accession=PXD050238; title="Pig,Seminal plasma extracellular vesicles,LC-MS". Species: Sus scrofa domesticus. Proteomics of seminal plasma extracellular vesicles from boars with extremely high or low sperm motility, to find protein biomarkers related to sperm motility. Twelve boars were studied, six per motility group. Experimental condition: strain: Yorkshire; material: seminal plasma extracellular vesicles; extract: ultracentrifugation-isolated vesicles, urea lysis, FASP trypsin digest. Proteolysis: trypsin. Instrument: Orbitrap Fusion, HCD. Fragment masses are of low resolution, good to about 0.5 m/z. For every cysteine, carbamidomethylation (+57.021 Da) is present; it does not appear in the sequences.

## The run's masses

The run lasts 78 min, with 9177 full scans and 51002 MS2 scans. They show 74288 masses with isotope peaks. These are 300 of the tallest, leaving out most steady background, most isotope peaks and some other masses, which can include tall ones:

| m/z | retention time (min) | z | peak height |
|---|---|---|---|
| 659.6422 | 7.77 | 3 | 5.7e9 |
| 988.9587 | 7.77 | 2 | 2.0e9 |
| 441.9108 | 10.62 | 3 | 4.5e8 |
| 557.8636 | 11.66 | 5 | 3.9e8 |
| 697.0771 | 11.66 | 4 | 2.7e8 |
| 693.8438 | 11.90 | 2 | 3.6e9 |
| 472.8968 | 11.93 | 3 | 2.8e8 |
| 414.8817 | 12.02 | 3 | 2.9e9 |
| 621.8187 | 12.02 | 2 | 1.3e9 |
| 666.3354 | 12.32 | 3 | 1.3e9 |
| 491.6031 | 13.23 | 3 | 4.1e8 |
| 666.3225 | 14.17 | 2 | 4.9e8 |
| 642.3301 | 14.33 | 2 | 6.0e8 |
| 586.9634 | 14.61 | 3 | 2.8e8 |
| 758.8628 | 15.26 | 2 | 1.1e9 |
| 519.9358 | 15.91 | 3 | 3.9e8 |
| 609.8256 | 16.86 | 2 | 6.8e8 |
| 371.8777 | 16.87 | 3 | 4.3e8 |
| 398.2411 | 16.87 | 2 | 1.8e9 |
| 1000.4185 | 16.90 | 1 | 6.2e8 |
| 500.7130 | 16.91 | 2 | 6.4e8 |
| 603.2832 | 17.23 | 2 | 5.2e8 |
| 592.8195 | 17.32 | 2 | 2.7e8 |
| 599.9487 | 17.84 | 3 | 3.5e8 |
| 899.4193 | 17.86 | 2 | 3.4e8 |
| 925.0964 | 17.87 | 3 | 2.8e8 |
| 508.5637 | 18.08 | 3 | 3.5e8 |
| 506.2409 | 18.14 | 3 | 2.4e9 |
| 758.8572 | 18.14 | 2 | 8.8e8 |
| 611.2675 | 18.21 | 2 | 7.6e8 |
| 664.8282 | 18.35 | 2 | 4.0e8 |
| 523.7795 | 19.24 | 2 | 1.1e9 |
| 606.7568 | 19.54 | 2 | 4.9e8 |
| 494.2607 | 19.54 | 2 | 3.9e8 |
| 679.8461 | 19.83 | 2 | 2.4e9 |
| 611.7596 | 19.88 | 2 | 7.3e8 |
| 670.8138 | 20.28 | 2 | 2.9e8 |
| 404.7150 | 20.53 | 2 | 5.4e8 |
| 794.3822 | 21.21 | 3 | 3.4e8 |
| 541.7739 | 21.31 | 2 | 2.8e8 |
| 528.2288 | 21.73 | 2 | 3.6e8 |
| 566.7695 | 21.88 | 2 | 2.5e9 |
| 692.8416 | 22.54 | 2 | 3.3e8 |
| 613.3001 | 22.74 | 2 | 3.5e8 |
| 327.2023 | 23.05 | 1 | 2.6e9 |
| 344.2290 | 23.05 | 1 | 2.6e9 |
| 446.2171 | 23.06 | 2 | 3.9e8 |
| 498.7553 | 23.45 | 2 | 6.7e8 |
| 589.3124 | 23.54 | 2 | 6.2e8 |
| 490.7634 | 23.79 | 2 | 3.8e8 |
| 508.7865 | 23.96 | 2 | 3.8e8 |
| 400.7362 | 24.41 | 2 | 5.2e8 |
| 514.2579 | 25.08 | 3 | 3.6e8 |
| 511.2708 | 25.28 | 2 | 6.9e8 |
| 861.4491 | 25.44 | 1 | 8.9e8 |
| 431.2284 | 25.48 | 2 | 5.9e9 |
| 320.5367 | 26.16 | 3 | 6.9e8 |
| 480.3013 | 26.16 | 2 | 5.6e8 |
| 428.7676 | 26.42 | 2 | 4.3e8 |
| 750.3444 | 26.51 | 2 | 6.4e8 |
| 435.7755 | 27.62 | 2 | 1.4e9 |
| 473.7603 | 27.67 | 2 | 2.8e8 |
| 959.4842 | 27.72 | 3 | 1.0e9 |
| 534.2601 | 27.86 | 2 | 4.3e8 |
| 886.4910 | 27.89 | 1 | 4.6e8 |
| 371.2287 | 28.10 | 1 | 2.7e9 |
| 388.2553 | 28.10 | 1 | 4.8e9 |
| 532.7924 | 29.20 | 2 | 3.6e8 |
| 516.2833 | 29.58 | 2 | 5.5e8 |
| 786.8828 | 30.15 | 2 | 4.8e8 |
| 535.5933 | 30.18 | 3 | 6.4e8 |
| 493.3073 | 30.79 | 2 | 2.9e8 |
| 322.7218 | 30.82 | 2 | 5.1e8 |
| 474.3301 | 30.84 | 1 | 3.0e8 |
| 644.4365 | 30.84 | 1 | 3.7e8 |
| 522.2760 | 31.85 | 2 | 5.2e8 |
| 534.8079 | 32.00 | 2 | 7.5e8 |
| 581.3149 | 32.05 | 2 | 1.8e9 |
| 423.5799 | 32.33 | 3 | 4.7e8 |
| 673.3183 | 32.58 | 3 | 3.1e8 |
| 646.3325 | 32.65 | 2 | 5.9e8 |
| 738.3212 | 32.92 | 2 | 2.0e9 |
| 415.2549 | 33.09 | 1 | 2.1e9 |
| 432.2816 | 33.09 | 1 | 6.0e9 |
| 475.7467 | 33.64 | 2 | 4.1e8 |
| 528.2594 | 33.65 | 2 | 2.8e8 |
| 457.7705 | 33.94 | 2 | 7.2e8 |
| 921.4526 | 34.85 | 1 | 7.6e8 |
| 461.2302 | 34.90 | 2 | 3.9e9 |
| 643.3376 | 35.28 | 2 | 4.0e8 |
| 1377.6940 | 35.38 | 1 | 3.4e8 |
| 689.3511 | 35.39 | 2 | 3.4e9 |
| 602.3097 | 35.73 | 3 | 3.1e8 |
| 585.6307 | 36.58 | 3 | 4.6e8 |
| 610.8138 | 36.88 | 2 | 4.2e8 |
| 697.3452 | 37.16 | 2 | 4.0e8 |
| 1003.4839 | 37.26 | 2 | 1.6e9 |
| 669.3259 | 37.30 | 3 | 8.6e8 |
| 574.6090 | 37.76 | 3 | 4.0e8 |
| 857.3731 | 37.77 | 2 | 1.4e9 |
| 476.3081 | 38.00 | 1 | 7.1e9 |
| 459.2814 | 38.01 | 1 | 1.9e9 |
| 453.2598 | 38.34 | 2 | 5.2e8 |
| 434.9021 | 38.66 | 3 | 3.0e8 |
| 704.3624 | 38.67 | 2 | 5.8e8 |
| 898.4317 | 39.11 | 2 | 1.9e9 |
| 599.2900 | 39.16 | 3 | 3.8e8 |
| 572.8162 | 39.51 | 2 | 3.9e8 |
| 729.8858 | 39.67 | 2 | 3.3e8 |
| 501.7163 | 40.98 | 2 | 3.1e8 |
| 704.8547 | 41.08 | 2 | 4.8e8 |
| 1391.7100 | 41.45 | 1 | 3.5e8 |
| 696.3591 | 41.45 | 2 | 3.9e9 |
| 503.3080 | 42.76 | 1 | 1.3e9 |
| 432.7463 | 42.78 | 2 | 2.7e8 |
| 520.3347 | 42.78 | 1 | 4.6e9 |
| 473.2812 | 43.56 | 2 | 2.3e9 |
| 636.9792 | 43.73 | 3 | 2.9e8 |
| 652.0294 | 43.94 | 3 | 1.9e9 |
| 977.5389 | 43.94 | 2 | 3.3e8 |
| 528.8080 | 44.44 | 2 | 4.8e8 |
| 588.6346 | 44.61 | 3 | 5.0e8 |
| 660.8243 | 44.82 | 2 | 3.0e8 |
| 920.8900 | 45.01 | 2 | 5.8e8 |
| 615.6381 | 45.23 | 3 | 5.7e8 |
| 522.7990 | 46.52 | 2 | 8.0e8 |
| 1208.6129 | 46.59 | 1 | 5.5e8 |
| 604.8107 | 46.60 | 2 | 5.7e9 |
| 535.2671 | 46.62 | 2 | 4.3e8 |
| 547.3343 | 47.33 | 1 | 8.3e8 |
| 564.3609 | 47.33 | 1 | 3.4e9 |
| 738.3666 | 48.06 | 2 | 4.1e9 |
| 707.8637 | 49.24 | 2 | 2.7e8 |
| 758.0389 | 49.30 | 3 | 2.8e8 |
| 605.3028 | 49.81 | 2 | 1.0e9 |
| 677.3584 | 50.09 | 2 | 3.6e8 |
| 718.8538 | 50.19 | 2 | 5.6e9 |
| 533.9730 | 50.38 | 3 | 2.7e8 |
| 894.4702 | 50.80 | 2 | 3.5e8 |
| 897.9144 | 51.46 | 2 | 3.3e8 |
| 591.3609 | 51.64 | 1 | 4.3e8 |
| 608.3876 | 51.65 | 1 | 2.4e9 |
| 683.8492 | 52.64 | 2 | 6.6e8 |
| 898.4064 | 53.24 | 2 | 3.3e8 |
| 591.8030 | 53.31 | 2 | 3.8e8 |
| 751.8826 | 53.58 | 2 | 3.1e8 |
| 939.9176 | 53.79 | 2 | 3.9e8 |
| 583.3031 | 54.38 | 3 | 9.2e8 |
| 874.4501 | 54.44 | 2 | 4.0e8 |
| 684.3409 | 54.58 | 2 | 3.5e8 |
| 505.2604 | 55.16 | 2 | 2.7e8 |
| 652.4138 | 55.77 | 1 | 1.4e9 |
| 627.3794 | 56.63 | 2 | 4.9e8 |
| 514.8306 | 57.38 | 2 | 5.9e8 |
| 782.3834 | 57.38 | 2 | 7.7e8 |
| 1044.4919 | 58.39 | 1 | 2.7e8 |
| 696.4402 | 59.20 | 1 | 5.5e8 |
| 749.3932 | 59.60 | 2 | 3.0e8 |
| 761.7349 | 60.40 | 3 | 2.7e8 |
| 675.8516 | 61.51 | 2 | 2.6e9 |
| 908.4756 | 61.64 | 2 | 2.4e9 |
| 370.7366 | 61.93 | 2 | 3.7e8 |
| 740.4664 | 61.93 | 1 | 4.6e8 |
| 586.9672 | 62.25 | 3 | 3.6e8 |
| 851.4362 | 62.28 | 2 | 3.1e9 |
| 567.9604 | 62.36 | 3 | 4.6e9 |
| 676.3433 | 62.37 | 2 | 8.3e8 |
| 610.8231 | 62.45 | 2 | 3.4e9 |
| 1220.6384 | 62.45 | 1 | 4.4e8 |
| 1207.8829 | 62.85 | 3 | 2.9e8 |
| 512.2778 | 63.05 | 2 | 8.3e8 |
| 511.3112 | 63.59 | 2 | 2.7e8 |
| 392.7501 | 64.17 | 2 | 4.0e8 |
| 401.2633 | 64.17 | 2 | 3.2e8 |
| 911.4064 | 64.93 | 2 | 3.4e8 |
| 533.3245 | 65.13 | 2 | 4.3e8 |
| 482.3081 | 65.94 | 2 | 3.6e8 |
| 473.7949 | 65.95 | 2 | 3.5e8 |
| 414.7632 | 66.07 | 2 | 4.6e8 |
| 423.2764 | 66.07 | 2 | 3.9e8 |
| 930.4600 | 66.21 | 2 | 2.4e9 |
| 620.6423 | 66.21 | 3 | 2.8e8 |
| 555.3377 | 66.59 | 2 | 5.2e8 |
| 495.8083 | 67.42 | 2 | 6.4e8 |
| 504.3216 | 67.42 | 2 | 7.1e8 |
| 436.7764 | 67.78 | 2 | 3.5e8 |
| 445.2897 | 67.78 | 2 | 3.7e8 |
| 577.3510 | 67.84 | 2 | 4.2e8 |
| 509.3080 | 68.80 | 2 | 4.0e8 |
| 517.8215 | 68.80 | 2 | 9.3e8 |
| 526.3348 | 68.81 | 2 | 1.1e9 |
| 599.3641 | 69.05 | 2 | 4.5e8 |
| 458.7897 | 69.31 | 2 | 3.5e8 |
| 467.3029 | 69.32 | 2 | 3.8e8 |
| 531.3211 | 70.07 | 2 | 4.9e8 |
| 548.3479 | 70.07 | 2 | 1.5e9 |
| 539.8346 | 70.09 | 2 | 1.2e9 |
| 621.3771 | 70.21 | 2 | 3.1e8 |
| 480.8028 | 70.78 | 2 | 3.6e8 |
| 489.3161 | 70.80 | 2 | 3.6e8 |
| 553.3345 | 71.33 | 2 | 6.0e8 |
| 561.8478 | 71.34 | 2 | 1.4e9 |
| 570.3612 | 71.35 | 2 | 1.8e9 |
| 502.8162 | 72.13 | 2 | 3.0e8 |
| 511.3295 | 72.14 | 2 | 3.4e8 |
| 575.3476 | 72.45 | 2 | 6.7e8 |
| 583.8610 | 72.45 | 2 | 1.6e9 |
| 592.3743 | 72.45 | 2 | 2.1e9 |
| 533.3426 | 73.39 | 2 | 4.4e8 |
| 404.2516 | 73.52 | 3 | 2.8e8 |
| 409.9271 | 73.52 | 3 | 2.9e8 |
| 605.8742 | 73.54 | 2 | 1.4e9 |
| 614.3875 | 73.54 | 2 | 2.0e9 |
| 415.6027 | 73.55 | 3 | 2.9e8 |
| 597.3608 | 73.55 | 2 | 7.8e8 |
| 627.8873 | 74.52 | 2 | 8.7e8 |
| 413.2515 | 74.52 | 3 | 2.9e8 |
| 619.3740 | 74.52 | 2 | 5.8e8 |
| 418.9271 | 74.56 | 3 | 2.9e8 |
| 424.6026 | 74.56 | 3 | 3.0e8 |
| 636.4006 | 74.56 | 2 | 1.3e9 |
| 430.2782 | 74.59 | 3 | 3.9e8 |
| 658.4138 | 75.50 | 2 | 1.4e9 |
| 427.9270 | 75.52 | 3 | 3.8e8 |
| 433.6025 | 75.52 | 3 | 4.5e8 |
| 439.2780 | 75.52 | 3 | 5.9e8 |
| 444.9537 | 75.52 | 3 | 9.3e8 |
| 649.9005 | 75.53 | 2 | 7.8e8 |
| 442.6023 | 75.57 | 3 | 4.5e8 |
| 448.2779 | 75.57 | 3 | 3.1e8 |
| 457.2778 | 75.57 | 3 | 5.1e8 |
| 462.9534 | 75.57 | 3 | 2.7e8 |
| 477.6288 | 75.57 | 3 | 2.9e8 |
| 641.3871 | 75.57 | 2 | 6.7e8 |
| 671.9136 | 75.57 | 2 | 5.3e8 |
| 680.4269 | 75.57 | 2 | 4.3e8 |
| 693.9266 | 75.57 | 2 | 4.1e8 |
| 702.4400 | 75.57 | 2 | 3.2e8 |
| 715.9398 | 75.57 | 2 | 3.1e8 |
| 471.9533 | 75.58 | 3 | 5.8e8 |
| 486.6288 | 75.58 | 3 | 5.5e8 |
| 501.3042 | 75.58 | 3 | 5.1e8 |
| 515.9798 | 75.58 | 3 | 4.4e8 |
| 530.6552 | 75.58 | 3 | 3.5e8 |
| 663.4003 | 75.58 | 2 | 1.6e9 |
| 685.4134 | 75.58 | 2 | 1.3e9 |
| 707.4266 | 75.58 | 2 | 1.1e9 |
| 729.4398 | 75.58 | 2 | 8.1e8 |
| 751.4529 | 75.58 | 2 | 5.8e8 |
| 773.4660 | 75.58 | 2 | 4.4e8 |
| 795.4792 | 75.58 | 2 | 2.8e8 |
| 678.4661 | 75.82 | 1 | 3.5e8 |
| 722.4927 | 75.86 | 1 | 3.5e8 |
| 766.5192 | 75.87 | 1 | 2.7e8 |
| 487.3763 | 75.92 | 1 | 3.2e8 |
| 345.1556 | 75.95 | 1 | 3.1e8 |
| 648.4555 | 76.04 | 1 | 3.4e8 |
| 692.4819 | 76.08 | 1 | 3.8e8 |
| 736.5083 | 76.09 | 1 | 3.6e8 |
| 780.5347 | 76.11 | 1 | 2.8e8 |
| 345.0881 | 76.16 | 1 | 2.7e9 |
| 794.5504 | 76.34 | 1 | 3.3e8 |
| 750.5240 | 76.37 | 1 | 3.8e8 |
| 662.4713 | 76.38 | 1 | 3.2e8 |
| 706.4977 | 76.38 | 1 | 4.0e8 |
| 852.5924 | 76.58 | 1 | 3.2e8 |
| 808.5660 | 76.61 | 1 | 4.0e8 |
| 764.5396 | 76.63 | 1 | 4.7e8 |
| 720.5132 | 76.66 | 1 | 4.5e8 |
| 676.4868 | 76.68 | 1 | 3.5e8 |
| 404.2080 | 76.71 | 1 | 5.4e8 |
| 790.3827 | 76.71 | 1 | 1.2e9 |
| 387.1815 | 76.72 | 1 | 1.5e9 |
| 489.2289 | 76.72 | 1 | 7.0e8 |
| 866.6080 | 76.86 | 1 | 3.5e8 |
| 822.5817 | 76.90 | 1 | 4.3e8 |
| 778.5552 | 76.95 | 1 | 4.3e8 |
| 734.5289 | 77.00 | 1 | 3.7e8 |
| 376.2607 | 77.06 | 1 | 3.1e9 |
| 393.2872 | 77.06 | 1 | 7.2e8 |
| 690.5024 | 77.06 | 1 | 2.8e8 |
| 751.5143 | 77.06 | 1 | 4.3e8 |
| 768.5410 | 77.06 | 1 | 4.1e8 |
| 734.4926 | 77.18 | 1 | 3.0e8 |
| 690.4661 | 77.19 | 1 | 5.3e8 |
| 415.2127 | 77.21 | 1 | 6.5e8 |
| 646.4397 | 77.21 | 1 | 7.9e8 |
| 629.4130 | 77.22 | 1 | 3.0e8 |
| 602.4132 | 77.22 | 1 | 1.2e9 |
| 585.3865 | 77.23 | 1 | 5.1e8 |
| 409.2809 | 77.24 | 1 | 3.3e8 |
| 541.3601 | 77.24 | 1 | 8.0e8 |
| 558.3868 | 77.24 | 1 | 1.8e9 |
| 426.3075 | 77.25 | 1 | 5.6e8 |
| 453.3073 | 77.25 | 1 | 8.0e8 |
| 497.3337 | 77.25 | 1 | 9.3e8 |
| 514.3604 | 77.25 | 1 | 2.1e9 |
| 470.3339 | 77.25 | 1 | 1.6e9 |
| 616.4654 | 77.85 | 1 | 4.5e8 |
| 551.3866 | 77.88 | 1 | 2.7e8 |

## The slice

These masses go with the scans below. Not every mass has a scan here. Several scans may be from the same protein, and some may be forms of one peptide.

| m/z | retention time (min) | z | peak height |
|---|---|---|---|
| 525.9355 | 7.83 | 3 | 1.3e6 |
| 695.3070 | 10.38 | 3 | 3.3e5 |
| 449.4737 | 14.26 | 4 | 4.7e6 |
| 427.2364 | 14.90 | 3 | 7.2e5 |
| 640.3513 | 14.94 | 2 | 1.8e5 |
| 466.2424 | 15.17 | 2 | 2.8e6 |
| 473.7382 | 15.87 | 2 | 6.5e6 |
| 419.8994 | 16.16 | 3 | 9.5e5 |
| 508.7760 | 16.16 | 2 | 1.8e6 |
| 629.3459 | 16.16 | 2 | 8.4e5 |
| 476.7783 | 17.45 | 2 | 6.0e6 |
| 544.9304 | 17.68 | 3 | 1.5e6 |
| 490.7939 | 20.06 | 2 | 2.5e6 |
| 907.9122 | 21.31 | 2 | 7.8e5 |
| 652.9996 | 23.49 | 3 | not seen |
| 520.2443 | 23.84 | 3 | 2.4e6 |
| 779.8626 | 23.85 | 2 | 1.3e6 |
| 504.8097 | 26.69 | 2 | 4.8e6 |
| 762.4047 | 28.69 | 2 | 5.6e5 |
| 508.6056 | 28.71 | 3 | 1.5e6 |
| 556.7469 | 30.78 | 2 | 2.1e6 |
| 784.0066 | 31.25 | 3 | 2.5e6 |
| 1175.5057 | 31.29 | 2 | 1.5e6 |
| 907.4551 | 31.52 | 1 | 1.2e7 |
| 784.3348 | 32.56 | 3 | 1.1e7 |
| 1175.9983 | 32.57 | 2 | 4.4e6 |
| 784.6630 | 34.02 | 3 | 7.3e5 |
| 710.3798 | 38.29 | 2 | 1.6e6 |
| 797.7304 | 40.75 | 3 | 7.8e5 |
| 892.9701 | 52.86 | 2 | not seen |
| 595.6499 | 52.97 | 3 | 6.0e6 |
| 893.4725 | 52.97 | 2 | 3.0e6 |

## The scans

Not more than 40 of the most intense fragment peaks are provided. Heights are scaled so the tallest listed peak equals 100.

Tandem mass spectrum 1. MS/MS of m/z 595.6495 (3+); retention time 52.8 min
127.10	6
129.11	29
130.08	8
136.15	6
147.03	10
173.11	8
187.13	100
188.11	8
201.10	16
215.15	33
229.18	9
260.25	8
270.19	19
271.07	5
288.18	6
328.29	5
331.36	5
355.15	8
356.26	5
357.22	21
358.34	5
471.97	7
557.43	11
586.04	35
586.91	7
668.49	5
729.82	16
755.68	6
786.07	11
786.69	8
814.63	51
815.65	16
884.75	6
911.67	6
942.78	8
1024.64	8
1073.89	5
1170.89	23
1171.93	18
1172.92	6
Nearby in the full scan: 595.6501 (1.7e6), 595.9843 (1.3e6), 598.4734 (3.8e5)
Candidate: DVLSSLPMKPCPEAIK, near certain
Protein: CD9 antigen (CD9, Q8WMQ3)
Peak identities: a2 = 187.13, y7 = 814.63, y10(2+) = 586.04, b2 = 215.15, y1-H2O = 129.11, y10 = 1170.89, y10+i = 1171.93, y13(2+) = 729.82, y7+i = 815.65, y5 = 557.43, y14(2+) = 786.07, y1 = 147.03, y8 = 942.78, y2 = 260.25, y8(2+) = 471.97, y3 = 331.36, b3 = 328.29, y9 = 1073.89

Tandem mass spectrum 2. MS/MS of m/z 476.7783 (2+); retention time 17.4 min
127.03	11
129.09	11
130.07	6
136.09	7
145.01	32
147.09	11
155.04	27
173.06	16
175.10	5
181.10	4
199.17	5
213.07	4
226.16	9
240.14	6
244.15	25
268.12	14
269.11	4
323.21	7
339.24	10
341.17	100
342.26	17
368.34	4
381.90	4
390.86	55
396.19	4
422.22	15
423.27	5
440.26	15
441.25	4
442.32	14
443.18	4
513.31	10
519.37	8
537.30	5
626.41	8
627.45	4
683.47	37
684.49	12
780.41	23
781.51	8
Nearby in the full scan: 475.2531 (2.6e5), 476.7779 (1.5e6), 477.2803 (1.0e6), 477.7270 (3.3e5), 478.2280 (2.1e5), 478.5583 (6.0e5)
Candidate: ATPGLATPPK, near certain
Protein: Uncharacterized protein (A0A8D0ZJ17)
Peak identities: y3 = 341.17, y8(2+) = 390.86, y7 = 683.47, a2 = 145.01, b2-H2O = 155.04, y2 = 244.15, y8 = 780.41, b2 = 173.06, b5-H2O = 422.22, b5 = 440.26, y4 = 442.32, y7+i = 684.49, y1 = 147.09, y1-H2O = 129.09, y5 = 513.31, y2-H2O = 226.16, y6 = 626.41, y8+i = 781.51, y3-H2O = 323.21, b5-H2O+i = 423.27, y4+i = 443.18, y6+i = 627.45

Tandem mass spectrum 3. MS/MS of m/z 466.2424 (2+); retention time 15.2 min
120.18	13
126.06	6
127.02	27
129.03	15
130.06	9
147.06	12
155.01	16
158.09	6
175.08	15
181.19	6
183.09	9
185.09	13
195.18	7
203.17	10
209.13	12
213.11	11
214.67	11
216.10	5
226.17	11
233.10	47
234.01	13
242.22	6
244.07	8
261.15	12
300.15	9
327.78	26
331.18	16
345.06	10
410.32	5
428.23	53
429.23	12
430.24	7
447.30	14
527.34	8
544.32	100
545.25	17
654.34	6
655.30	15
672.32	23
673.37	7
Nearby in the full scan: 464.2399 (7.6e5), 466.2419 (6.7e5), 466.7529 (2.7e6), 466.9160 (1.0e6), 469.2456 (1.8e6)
Candidate: EEENVAIK, very likely
Protein: Cardiomyopathy-associated protein 5 (CMYA5, A0A8D0USL1)
Peak identities: y5 = 544.32, b6 = 672.32, y5+i = 545.25, y3 = 331.18, b6-NH3 or y6-H2O = 655.30, y1-H2O = 129.03, y1 = 147.06, y5-NH3 = 527.34, b6-H2O = 654.34, y2-H2O = 242.22

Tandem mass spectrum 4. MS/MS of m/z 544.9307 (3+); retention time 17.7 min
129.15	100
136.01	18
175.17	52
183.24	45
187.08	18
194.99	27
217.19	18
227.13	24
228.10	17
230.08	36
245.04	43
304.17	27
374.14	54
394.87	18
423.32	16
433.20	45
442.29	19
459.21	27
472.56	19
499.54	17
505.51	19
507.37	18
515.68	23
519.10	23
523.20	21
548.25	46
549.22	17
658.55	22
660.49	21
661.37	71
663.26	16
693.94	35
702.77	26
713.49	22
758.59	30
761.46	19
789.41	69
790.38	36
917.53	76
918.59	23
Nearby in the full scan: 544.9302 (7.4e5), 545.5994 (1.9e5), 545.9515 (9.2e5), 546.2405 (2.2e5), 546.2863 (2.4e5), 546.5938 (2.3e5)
Candidate: TQDEEIKQIDEER, near certain
Protein: SH2 domain-containing protein (A0A8D0RPG5)
Peak identities: y7 = 917.53, y5 = 661.37, y6 = 789.41, y1 = 175.17, y4 = 548.25, y3 = 433.20, y6+i = 790.38, b2 = 230.08, y2 = 304.17, y7(2+) = 459.21, y11(2+) = 702.77, y8(2+) = 515.68, y7+i = 918.59, y3(2+) = 217.19, y4+i = 549.22

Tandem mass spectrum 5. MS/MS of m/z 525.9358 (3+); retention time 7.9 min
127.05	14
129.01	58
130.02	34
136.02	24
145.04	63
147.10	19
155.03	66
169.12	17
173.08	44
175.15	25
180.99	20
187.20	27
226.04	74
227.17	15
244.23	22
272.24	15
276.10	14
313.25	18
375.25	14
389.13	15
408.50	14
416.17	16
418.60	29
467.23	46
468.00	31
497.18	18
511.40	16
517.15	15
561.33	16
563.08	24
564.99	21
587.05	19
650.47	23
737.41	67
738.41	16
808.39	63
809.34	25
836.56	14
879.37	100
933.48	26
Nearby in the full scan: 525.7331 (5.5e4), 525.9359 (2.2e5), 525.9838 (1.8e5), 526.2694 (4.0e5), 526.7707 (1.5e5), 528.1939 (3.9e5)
Candidate: GSEGPQSPPGGPQKPR, very likely
Protein: SH2 domain-containing protein (A0A8D0RPG5)
Peak identities: b2 = 145.04, y9(2+) = 467.23, y8(2+) = 418.60, y9 = 933.48, y1 = 175.15, y5(2+) or b4-H2O = 313.25, y12(3+) = 416.17, y2 = 272.24, y8 = 836.56, b2-H2O = 127.05

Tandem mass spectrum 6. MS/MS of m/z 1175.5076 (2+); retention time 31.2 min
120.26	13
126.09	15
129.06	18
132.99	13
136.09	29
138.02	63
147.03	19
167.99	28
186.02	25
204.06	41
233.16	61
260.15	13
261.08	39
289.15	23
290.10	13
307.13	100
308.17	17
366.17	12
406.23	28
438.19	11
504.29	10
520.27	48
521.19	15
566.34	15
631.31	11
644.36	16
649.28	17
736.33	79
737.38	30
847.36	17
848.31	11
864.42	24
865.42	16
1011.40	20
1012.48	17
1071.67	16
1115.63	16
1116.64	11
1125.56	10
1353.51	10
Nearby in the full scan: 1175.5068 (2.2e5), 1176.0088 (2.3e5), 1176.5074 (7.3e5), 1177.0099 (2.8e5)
Candidate: FIYGGCQGNNNNFQSENVCK, near certain
Protein: Pancreatic trypsin inhibitor (PTI, A0A8D0PCG2)
Peak identities: y2 = 307.13, y6 = 736.33, a2 = 233.16, y4 = 520.27, b2 = 261.08, y6+i = 737.38, Imm-Y = 136.09, y3 or b3-H2O = 406.23, y7 = 864.42, y2-H2O = 289.15, y8 = 1011.40, y1 = 147.03, y1-H2O = 129.06, y5 = 649.28, y7-NH3 = 847.36, y8+i = 1012.48, y4+i = 521.19, y7-NH3+i = 848.31, y5-H2O = 631.31, y9 = 1125.56, y11 = 1353.51

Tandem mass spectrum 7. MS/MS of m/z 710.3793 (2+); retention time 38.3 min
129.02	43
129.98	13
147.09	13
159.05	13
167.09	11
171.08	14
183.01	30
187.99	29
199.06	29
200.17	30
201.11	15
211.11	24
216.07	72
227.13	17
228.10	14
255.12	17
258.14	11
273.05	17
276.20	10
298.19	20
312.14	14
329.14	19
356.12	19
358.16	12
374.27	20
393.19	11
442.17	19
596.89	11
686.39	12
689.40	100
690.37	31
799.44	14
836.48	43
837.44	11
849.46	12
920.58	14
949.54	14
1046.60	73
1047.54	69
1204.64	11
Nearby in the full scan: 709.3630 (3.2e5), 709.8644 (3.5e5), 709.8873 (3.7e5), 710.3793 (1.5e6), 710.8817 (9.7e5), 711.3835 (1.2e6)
Candidate: NTGTPLFPTSGVTK, near certain
Protein: Uncharacterized protein (A0A8D0ZJ17)
Peak identities: y7 = 689.40, y10 = 1046.60, b2 = 216.07, y8 = 836.48, y1-H2O = 129.02, y7+i = 690.37, b2-NH3 = 199.06, a2 = 187.99, b4 = 374.27, y3-H2O = 329.14, b4-H2O = 356.12, b3-H2O = 255.12, b3 = 273.05, y9 = 949.54, y1 = 147.09, y12 = 1204.64, y8+i = 837.44

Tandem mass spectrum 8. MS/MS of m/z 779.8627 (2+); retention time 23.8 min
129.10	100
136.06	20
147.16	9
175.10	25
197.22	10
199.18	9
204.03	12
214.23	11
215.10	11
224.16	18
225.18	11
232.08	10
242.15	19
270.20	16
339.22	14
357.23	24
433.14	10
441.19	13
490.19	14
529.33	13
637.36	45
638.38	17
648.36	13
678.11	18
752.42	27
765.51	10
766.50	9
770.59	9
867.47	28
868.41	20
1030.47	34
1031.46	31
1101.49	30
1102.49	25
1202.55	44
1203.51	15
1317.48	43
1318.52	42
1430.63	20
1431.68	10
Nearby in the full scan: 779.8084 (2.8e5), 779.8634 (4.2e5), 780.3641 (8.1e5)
Candidate: KLDTAYDDFGNSGR, near certain
Protein: Dipeptidyl peptidase 1 (A0A8D1JRG7)
Peak identities: y6 = 637.36, y11 = 1202.55, y12 = 1317.48, y12+i = 1318.52, y9 = 1030.47, y10 = 1101.49, y8 = 867.47, y7 = 752.42, y1 = 175.10, y10+i = 1102.49, b3 = 357.23, y13 = 1430.63, y8+i = 868.41, Imm-Y = 136.06, b2 = 242.15, b2-H2O = 224.16, y6+i = 638.38, y11+i = 1203.51, b3-H2O = 339.22, y5 = 490.19, b5 = 529.33, b4-NH3 = 441.19, a2 = 214.23, y13+i = 1431.68, y4 = 433.14, y2 = 232.08

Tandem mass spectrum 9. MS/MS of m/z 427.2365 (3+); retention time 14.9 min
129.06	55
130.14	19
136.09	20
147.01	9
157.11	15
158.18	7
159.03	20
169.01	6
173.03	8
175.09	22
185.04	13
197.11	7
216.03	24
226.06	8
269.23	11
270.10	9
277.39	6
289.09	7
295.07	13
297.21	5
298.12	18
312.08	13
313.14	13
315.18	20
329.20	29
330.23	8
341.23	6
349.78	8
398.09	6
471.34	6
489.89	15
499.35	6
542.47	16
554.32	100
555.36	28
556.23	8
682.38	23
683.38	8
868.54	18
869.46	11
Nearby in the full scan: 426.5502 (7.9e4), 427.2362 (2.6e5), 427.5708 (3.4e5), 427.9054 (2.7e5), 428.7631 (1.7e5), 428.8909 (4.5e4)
Candidate: VPSQWKPQPGR, near certain
Protein: Uncharacterized protein (A0A8D0ZJ17)
Peak identities: y5 = 554.32, y3 = 329.20, y5+i = 555.36, y6 = 682.38, y1 = 175.09, Imm-W = 159.03, y7 = 868.54, y9(2+) = 542.47, y1-H2O = 157.11, y7+i = 869.46, y6+i = 683.38, b2 = 197.11

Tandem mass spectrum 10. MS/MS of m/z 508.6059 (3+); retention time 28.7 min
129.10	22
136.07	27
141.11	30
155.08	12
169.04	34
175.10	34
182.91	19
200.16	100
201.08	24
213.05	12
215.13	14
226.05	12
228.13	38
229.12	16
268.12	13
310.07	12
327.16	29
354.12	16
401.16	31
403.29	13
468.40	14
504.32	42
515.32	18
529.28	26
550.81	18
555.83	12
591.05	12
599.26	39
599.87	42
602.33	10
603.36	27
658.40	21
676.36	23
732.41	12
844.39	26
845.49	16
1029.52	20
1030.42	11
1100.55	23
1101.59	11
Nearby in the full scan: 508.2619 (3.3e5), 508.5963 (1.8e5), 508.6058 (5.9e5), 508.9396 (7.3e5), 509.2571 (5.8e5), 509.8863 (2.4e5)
Candidate: NLVPAGQWEKPER, near certain
Protein: Uncharacterized protein (A0A8D0ZJ17)
Peak identities: a2 = 200.16, y10(2+) = 599.26, b2 = 228.13, y1 = 175.10, y3 = 401.16, b3 = 327.16, y4 = 529.28, y6 = 844.39, y9 = 1100.55, y5 = 658.40, y8 = 1029.52, y8(2+) = 515.32, y9(2+) = 550.81, y6+i = 845.49, b3-NH3 = 310.07, y9+i = 1101.59, y8+i = 1030.42

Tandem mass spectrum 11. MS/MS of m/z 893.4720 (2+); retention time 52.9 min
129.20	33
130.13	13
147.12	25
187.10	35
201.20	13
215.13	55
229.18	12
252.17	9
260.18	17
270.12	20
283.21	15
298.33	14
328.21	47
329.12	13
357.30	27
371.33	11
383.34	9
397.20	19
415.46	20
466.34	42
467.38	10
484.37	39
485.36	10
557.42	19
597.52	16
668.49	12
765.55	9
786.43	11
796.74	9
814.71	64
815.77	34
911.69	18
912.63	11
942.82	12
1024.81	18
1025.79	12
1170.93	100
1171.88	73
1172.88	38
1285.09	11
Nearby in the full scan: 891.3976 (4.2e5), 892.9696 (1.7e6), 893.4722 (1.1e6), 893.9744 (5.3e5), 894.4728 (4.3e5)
Candidate: DVLSSLPMKPCPEAIK via the M+1 peak, near certain
Protein: CD9 antigen (CD9, Q8WMQ3)
Peak identities: y10 = 1170.93, y10+i = 1171.88, y7 = 814.71, b2 = 215.13, b3 = 328.21, b5-H2O = 484.37, a2 = 187.10, y7+i = 815.77, y1-H2O = 129.20, y1 = 147.12, b4 = 415.46, b4-H2O = 397.20, y5 = 557.42, y2 = 260.18, b6-H2O = 597.52, b5-H2O+i = 485.36

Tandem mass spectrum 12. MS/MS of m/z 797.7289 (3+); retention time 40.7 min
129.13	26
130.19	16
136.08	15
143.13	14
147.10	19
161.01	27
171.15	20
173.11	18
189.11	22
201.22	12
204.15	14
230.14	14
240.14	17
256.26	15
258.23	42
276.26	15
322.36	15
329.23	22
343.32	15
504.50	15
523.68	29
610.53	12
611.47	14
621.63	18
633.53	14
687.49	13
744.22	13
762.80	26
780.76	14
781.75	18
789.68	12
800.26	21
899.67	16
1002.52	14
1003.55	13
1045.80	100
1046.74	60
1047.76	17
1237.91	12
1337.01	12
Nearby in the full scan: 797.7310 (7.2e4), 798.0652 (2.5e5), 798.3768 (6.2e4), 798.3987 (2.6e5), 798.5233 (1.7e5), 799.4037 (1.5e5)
Candidate: TSSISTQEAQEALPWEEGATKK, very likely
Protein: Uncharacterized protein (A0A8D0ZJ17)
Peak identities: y9 = 1045.80, y9+i = 1046.74, b3-H2O or y2-NH3 = 258.23, y9(2+) = 523.68, b2 or y3(2+) = 189.11, b2-H2O = 171.15, y1 = 147.10, b3 = 276.26, y5 = 504.50, y6 = 633.53, y13(2+) = 744.22, b7-H2O = 687.49

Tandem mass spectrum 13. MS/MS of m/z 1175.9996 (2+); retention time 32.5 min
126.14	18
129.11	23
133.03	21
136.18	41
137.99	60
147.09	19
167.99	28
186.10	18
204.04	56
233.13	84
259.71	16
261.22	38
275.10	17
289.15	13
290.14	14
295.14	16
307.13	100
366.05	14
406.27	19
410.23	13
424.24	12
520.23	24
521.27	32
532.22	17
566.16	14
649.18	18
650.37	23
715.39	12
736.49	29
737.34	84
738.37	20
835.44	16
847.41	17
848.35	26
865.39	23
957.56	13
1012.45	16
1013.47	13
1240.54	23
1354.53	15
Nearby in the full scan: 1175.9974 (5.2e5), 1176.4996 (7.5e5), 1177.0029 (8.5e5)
Against scan 6, this peptide measures about 0.98 Da heavier. The peaks in common include scan 6's b2, y1 and y2.
Candidate: FIYGGCQGNNNNFQSEN(deam)VCK, very likely
Protein: Pancreatic trypsin inhibitor (PTI, A0A8D0PCG2)
Peak identities: y2 = 307.13, a2 = 233.13, y6 = 737.34, Imm-Y = 136.18, b2 = 261.22, y4 = 521.27, y7-NH3 = 848.35, b5-H2O = 520.23, y10 = 1240.54, y5 = 650.37, y7 or b8-H2O = 865.39, y1-H2O = 129.11, y6+i = 738.37, y1 = 147.09, y3 or b3-H2O = 406.27, y7-H2O = 847.41, y8 = 1012.45, y11 = 1354.53, y2-NH3 = 290.14, y2-H2O = 289.15, y8+i = 1013.47, b3 = 424.24

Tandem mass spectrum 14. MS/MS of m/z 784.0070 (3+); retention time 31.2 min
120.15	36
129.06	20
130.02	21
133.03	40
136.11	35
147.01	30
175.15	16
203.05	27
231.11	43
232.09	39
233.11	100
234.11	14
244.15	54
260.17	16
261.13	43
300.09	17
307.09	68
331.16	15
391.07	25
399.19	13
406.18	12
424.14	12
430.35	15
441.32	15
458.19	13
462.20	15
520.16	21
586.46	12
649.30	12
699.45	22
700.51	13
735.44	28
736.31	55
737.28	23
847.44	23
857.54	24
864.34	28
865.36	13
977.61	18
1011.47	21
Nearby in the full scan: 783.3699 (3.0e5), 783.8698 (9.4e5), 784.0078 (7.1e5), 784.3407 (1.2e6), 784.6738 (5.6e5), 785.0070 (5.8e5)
Same neutral mass as scan 6, at another charge and at about the same time. Recurring here: that scan's b2, y1, y2, y4, y5, y6, y7 and y8.
Candidate: FIYGGCQGNNNNFQSENVCK, near certain
Protein: Pancreatic trypsin inhibitor (PTI, A0A8D0PCG2)
Peak identities: a2 = 233.11, y2 = 307.09, y6 = 736.31, b2 = 261.13, Imm-F = 120.15, Imm-Y = 136.11, y1 = 147.01, y7 = 864.34, y6+i = 737.28, y8 = 1011.47, y4 = 520.16, y1-NH3 = 130.02, y1-H2O = 129.06, y3 = 406.18, b3 = 424.14, y5 = 649.30

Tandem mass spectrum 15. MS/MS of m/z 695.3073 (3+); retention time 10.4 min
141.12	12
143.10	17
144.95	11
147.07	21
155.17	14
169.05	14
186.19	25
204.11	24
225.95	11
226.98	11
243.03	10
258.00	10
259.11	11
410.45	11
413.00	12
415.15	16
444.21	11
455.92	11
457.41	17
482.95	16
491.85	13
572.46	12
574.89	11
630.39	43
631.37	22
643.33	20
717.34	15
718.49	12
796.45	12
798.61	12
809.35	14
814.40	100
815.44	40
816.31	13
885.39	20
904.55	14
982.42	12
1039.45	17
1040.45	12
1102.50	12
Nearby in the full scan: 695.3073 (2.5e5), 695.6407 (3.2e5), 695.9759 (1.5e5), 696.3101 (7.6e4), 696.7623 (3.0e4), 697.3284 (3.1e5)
Candidate: AAEEGGQGQGCGPAPSPEEQK, very likely
Protein: SH2 domain-containing protein (A0A8D0RPG5)
Peak identities: y7 = 814.40, y5 = 630.39, y7+i = 815.44, y5+i = 631.37, y1 = 147.07, y8 or b10 = 885.39, b7 = 643.33, y10 = 1039.45, b2 = 143.10, y6 = 717.34, y9(2+) = 491.85, y7-H2O = 796.45, y9 = 982.42, b12 = 1102.50, y10+i = 1040.45

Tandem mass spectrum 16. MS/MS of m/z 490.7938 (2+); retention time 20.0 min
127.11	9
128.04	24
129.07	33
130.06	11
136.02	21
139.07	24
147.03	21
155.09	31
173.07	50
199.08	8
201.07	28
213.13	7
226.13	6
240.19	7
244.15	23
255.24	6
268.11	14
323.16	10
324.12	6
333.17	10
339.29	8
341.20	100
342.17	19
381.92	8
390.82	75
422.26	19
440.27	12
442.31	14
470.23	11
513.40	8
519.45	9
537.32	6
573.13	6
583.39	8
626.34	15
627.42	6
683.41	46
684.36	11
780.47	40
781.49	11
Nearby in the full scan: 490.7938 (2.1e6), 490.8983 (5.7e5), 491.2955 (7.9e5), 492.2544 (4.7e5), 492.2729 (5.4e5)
Candidate: VTPGLATPPK, near certain
Protein: Uncharacterized protein (A0A8D0ZJ17)
Peak identities: y3 = 341.20, y8(2+) = 390.82, a2 = 173.07, y7 = 683.41, y8 = 780.47, y1-H2O = 129.07, b2 = 201.07, y2 = 244.15, y1 = 147.03, y6 = 626.34, y4 = 442.31, a5 = 440.27, y7+i = 684.36, y8+i = 781.49, y3-H2O = 323.16, y5 = 513.40, y2-H2O = 226.13, y6+i = 627.42

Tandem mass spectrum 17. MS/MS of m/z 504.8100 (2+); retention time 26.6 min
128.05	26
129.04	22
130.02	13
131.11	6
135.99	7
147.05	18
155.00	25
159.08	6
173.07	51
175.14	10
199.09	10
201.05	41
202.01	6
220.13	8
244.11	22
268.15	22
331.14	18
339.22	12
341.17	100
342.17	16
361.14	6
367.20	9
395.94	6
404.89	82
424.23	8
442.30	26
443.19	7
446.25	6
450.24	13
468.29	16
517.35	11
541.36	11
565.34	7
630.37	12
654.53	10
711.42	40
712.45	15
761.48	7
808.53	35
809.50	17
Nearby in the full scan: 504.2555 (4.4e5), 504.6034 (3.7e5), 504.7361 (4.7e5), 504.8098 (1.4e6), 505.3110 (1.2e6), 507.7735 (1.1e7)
Candidate: VTPGLVTPPK, near certain
Protein: Uncharacterized protein (A0A8D0ZJ17)
Peak identities: y3 = 341.17, y8(2+) = 404.89, a2 = 173.07, b2 = 201.05, y7 = 711.42, y8 = 808.53, y4 = 442.30, y2 = 244.11, y1 = 147.05, y8+i = 809.50, b5 = 468.29, y7+i = 712.45, b5-H2O = 450.24, y5 = 541.36, y6 = 654.53, y4-H2O = 424.23, y4+i = 443.19, y8-H2O(2+) = 395.94, y9-H2O(2+) = 446.25

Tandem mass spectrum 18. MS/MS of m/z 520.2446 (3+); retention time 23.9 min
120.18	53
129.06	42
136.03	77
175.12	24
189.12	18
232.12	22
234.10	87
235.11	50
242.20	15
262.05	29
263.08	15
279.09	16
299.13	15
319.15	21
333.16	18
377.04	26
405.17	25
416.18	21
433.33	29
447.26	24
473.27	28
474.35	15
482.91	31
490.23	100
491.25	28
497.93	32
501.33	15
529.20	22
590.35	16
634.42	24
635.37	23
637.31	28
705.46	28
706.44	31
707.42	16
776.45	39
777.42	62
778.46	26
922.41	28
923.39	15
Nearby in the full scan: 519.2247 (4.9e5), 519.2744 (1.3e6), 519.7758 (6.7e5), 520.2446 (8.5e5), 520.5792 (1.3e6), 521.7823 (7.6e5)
Same neutral mass as scan 8, at another charge and at about the same time. Shared peaks include that scan's b2, b5, y1, y2, y4, y5 and y6.
Candidate: KLDTAYDDFGNSGR, near certain
Protein: Dipeptidyl peptidase 1 (A0A8D1JRG7)
Peak identities: y5 = 490.23, Imm-Y = 136.03, Imm-F = 120.18, y4 = 433.33, y6 = 637.31, y5+i = 491.25, b8 = 922.41, y5-NH3 = 473.27, y7(2+) = 377.04, y1 = 175.12, b5 = 529.20, y2 = 232.12, y4-NH3 = 416.18, y3 = 319.15, b8+i = 923.39, a5 = 501.33, b2 = 242.20

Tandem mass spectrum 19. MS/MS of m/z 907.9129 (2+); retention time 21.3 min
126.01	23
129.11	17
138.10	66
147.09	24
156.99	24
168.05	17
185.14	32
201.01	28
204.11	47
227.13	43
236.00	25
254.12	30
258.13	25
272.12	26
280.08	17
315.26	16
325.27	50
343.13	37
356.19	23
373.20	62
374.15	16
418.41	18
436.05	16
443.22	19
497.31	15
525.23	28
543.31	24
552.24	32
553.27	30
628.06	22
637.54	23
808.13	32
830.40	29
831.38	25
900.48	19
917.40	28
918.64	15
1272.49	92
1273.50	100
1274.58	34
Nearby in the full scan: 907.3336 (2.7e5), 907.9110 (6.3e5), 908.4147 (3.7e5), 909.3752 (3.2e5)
Candidate: EAPSSAPEESPCSLPEK, very likely
Protein: Uncharacterized protein (A0A8D0ZJ17)
Peak identities: y11 = 1272.49, y3 = 373.20, y15(2+) = 808.13, y7 = 830.40, y8 = 917.40, b2 = 201.01, b6-H2O = 525.23, y2-H2O = 258.13, b6 = 543.31, y1 = 147.09, y3-NH3 = 356.19, y8-NH3 = 900.48, y1-H2O = 129.11, b3-H2O = 280.08, y3+i = 374.15

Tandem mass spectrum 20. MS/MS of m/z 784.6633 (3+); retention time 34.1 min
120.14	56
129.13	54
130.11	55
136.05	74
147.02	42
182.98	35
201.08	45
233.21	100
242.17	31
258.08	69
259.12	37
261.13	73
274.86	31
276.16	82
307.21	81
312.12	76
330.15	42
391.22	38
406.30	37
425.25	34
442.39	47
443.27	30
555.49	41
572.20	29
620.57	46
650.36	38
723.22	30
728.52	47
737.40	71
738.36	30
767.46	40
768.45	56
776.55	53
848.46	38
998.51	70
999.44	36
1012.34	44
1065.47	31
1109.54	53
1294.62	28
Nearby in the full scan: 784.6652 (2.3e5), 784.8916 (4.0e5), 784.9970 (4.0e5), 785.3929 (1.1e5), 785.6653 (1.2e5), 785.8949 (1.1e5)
Candidate: FIYGGCQGN(deam)NNNFQSEN(deam)VCK, long shot; FIYGGCQGNNNN(deam)FQSEN(deam)VCK, long shot; FIYGGCQGNN(deam)NNFQSEN(deam)VCK, long shot; FIYGGCQGNNN(deam)NFQSEN(deam)VCK, long shot
The doubt is over which residue is modified.
Protein: Pancreatic trypsin inhibitor (PTI, A0A8D0PCG2)
Peak identities, taking the likeliest candidate: a2 = 233.21, y2 = 307.21, Imm-Y = 136.05, b2 or y4(2+) = 261.13, y6 = 737.40, b9 = 998.51, Imm-F = 120.14, y1-H2O = 129.13, y5 = 650.36, y3 = 406.30, b9+i = 999.44, y6+i = 738.36

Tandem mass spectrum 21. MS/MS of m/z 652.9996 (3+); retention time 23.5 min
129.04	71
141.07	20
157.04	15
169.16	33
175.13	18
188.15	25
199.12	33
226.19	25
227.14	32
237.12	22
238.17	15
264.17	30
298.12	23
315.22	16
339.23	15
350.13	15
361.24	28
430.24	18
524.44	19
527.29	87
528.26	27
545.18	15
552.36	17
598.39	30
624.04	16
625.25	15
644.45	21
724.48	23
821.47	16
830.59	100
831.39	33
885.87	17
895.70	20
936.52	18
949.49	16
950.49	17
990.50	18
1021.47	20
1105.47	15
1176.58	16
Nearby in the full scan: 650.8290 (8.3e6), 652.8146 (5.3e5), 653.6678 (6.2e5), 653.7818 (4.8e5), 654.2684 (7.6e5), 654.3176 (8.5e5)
Candidate: APEPDRPEEPGALAPASPR, near certain
Protein: Uncharacterized protein (A0A8D0ZJ17)
Peak identities: y16(2+) = 830.59, y5 = 527.29, b2 = 169.16, y5(2+) = 264.17, y6 = 598.39, y5+i = 528.26, b3 = 298.12, y14(2+) = 724.48, b9 = 1021.47, a2 = 141.07, y11-H2O(2+) = 524.44, y4 = 430.24, y1 = 175.13, y10 = 936.52, y12-H2O = 1176.58, b12(2+) = 624.04, y9-H2O or y16-H2O(2+) = 821.47, y1-H2O = 157.04

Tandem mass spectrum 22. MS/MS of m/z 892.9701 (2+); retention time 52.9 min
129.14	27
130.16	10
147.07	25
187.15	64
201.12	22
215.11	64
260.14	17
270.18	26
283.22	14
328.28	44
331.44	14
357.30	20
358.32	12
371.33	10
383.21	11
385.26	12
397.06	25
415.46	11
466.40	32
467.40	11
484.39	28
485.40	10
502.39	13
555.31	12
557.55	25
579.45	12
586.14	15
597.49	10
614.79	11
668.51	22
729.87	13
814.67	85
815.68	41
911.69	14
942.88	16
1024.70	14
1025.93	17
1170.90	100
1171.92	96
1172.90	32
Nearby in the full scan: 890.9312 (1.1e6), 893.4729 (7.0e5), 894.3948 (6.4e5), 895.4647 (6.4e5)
Same neutral mass as scan 1, at another charge and at about the same time. The peaks in common include scan 1's y2, y3, y5, y7, y8, y10, y10(2+) and y13(2+).
Candidate: DVLSSLPMKPCPEAIK, near certain
Protein: CD9 antigen (CD9, Q8WMQ3)
Peak identities: y10 = 1170.90, y7 = 814.67, b2 = 215.11, a2 = 187.15, b3 = 328.28, y7+i = 815.68, b5-H2O = 484.39, y1-H2O = 129.14, y1 = 147.07, y5 = 557.55, y2 = 260.14, y8 = 942.88, y10(2+) = 586.14, y3 = 331.44, y13(2+) = 729.87, b5 = 502.39, b4 = 415.46, b6-H2O = 597.49, b5-H2O+i = 485.40

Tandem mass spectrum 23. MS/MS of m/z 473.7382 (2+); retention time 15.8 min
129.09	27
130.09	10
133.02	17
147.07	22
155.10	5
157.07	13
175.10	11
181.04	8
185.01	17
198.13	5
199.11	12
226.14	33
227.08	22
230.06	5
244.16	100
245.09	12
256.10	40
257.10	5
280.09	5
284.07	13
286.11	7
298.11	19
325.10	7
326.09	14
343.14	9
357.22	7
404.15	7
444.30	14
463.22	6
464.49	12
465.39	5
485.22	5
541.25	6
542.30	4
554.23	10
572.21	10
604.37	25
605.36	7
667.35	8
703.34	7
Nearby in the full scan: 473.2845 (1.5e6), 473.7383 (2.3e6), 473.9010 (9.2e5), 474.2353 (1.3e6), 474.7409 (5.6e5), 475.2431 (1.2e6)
Candidate: QDVCSLPK, near certain
Protein: Pancreatic trypsin inhibitor (PTI, A0A8D0PCG2)
Peak identities: y2 = 244.16, y2-H2O or b2-H2O = 226.14, y1-H2O = 129.09, y5 = 604.37, y1 = 147.07, y4 = 444.30, b3-NH3 = 326.09, b5-H2O = 572.21, b3 = 343.14, y3 = 357.22, b3-H2O = 325.10, y5+i = 605.36, b4-H2O = 485.22

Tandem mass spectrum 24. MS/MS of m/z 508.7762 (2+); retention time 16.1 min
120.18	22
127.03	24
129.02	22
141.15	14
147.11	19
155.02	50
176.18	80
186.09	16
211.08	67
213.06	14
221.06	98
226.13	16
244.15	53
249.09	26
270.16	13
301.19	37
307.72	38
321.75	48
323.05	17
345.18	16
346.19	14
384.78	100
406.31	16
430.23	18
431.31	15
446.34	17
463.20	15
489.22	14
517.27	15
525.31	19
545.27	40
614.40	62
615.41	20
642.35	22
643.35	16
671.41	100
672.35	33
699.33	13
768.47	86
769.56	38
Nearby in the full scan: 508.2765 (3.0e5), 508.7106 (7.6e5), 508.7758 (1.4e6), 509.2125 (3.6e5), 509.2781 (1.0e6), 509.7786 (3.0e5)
Candidate: FTPGPATTPK, near certain
Protein: Uncharacterized protein (A0A8D0ZJ17)
Peak identities: y7 = 671.41, y8(2+) = 384.78, a2 = 221.06, y8 = 768.47, y6 = 614.40, y2 = 244.15, y6(2+) = 307.72, y8+i = 769.56, b2 = 249.09, y6+i = 615.41, y1 = 147.11, y4 = 446.34, y3 = 345.18, y2-H2O = 226.13, y5 = 517.27, b3 = 346.19

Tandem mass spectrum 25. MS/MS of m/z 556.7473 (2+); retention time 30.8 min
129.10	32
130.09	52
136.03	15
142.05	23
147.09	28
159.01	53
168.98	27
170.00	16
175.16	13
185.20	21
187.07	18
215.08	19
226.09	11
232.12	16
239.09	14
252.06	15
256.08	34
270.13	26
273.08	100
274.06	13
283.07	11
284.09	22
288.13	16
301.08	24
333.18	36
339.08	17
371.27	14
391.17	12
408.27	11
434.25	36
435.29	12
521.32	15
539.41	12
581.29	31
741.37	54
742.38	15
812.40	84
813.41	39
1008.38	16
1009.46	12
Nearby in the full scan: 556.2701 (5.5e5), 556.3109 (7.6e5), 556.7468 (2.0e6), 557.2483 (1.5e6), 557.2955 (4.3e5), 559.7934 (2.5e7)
Candidate: NWACFTGEK, near certain
Protein: Dipeptidyl peptidase 1 (A0A8D1JRG7)
Peak identities: a2 = 273.08, y7 = 812.40, y6 = 741.37, Imm-W = 159.01, y1-NH3 = 130.09, y7+i = 813.41, y3 = 333.18, y4 = 434.25, y1-H2O = 129.10, y5 = 581.29, y1 = 147.09, b2 = 301.08, b2-NH3 = 284.09, y6+i = 742.38, y6(2+) = 371.27, y4+i = 435.29, b2-H2O = 283.07

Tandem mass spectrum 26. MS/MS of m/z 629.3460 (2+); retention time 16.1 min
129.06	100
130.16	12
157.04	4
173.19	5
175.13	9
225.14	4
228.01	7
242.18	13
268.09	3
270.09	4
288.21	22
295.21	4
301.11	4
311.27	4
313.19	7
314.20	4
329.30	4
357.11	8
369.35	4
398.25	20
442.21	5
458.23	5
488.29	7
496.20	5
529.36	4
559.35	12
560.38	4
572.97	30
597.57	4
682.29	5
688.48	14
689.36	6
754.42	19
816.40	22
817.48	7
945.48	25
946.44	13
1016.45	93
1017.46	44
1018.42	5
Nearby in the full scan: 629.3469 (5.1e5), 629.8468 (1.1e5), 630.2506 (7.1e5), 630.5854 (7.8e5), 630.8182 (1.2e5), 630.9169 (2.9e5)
Candidate: LKAEQEAAELR, near certain
Protein: SH2 domain-containing protein (A0A8D0RPG5)
Peak identities: y9 = 1016.45, y9+i = 1017.46, y10(2+) = 572.97, y8 = 945.48, y7 = 816.40, y2 = 288.21, y6 = 688.48, y8+i = 946.44, b2 = 242.18, y5 = 559.35, y1 = 175.13, y4 = 488.29, y7+i = 817.48, b3 = 313.19, y6+i = 689.36, b4 = 442.21, b6-NH3 = 682.29, b2-NH3 = 225.14, y1-H2O = 157.04, b3-H2O = 295.21, y5+i = 560.38

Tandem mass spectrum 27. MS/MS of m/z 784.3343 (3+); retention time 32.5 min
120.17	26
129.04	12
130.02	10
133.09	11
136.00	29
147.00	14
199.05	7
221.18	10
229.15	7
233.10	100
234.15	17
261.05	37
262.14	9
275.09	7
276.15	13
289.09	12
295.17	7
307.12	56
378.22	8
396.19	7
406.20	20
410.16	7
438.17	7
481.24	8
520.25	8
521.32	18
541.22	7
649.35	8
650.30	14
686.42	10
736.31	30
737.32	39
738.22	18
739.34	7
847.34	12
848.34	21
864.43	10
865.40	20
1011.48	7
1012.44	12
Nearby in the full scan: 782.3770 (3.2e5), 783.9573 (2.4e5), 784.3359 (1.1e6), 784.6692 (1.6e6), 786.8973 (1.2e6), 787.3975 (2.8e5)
The same neutral mass as scan 13, at another charge and at about the same time. The peaks in common include scan 13's y1, y2, y4, y5, y6 and y8.
Candidate: FIYGGCQGNNNNFQSEN(deam)VCK, very likely
Protein: Pancreatic trypsin inhibitor (PTI, A0A8D0PCG2)
Peak identities: a2 = 233.10, y2 = 307.12, y6 = 737.32, b2 or y4(2+) = 261.05, Imm-Y = 136.00, Imm-F = 120.17, y7-NH3 = 848.34, y3 = 406.20, y7 = 865.40, y6+i = 738.22, y4 = 521.32, y5 = 650.30, y1 = 147.00, y1-H2O = 129.04, y2-H2O = 289.09, y8 = 1012.44, y7-H2O = 847.34, b4 = 481.24, b5-H2O = 520.25, a3 = 396.19

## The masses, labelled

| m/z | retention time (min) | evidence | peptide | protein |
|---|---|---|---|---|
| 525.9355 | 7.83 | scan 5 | GSEGPQSPPGGPQKPR | SH2 domain-containing protein (A0A8D0RPG5) |
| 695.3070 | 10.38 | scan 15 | AAEEGGQGQGCGPAPSPEEQK | SH2 domain-containing protein (A0A8D0RPG5) |
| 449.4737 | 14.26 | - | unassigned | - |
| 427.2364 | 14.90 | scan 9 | VPSQWKPQPGR | Uncharacterized protein (A0A8D0ZJ17) |
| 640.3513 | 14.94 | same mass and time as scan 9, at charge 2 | VPSQWKPQPGR | Uncharacterized protein (A0A8D0ZJ17) |
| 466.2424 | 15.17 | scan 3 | EEENVAIK | CMYA5 |
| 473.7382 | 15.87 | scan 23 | QDVCSLPK | PTI |
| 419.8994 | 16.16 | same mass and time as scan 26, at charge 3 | LKAEQEAAELR | SH2 domain-containing protein (A0A8D0RPG5) |
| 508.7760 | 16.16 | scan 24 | FTPGPATTPK | Uncharacterized protein (A0A8D0ZJ17) |
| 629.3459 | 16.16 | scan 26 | LKAEQEAAELR | SH2 domain-containing protein (A0A8D0RPG5) |
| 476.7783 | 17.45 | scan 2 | ATPGLATPPK | Uncharacterized protein (A0A8D0ZJ17) |
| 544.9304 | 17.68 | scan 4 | TQDEEIKQIDEER | SH2 domain-containing protein (A0A8D0RPG5) |
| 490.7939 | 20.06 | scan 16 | VTPGLATPPK | Uncharacterized protein (A0A8D0ZJ17) |
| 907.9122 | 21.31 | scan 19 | EAPSSAPEESPCSLPEK | Uncharacterized protein (A0A8D0ZJ17) |
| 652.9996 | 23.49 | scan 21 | APEPDRPEEPGALAPASPR | Uncharacterized protein (A0A8D0ZJ17) |
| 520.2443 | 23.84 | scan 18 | KLDTAYDDFGNSGR | Dipeptidyl peptidase 1 (A0A8D1JRG7) |
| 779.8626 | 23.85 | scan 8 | KLDTAYDDFGNSGR | Dipeptidyl peptidase 1 (A0A8D1JRG7) |
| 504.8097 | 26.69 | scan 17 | VTPGLVTPPK | Uncharacterized protein (A0A8D0ZJ17) |
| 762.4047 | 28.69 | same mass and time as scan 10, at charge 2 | NLVPAGQWEKPER | Uncharacterized protein (A0A8D0ZJ17) |
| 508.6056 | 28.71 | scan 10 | NLVPAGQWEKPER | Uncharacterized protein (A0A8D0ZJ17) |
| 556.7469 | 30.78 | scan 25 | NWACFTGEK | Dipeptidyl peptidase 1 (A0A8D1JRG7) |
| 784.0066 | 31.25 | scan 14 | FIYGGCQGNNNNFQSENVCK | PTI |
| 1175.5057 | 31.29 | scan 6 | FIYGGCQGNNNNFQSENVCK | PTI |
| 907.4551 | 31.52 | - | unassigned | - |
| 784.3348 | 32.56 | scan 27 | FIYGGCQGNNNNFQSEN(deam)VCK | PTI |
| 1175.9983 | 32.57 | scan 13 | FIYGGCQGNNNNFQSEN(deam)VCK | PTI |
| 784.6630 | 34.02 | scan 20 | FIYGGCQGN(deam)NNNFQSEN(deam)VCK (site uncertain) | PTI |
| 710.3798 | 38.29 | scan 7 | NTGTPLFPTSGVTK | Uncharacterized protein (A0A8D0ZJ17) |
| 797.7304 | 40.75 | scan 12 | TSSISTQEAQEALPWEEGATKK | Uncharacterized protein (A0A8D0ZJ17) |
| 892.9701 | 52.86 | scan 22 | DVLSSLPMKPCPEAIK | CD9 |
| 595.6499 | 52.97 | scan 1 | DVLSSLPMKPCPEAIK | CD9 |
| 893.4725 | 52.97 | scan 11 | DVLSSLPMKPCPEAIK via the M+1 peak | CD9 |

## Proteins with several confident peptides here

- Scans 2, 7, 9, 10, 12, 16, 17, 19, 21 and 24: 10 peptides of Uncharacterized protein (A0A8D0ZJ17). These scans cover residues 237-250, 305-326, 350-368, 506-522, 687-696, 707-716, 768-787, 843-855 and 1030-1040 of its 1306 residues.
- Scans 4, 5, 15 and 26: 4 peptides of SH2 domain-containing protein (A0A8D0RPG5). These scans cover residues 225-235, 269-289, 326-338 and 386-401 of its 570 residues.
- Scans 6, 13, 14, 20, 23 and 27: 2 peptides of Pancreatic trypsin inhibitor (PTI, A0A8D0PCG2). These scans cover residues 131-138 and 162-181 of its 266 residues.
- Scans 8, 18 and 25: 2 peptides of Dipeptidyl peptidase 1 (A0A8D1JRG7). These scans cover residues 70-83 and 133-141 of its 465 residues.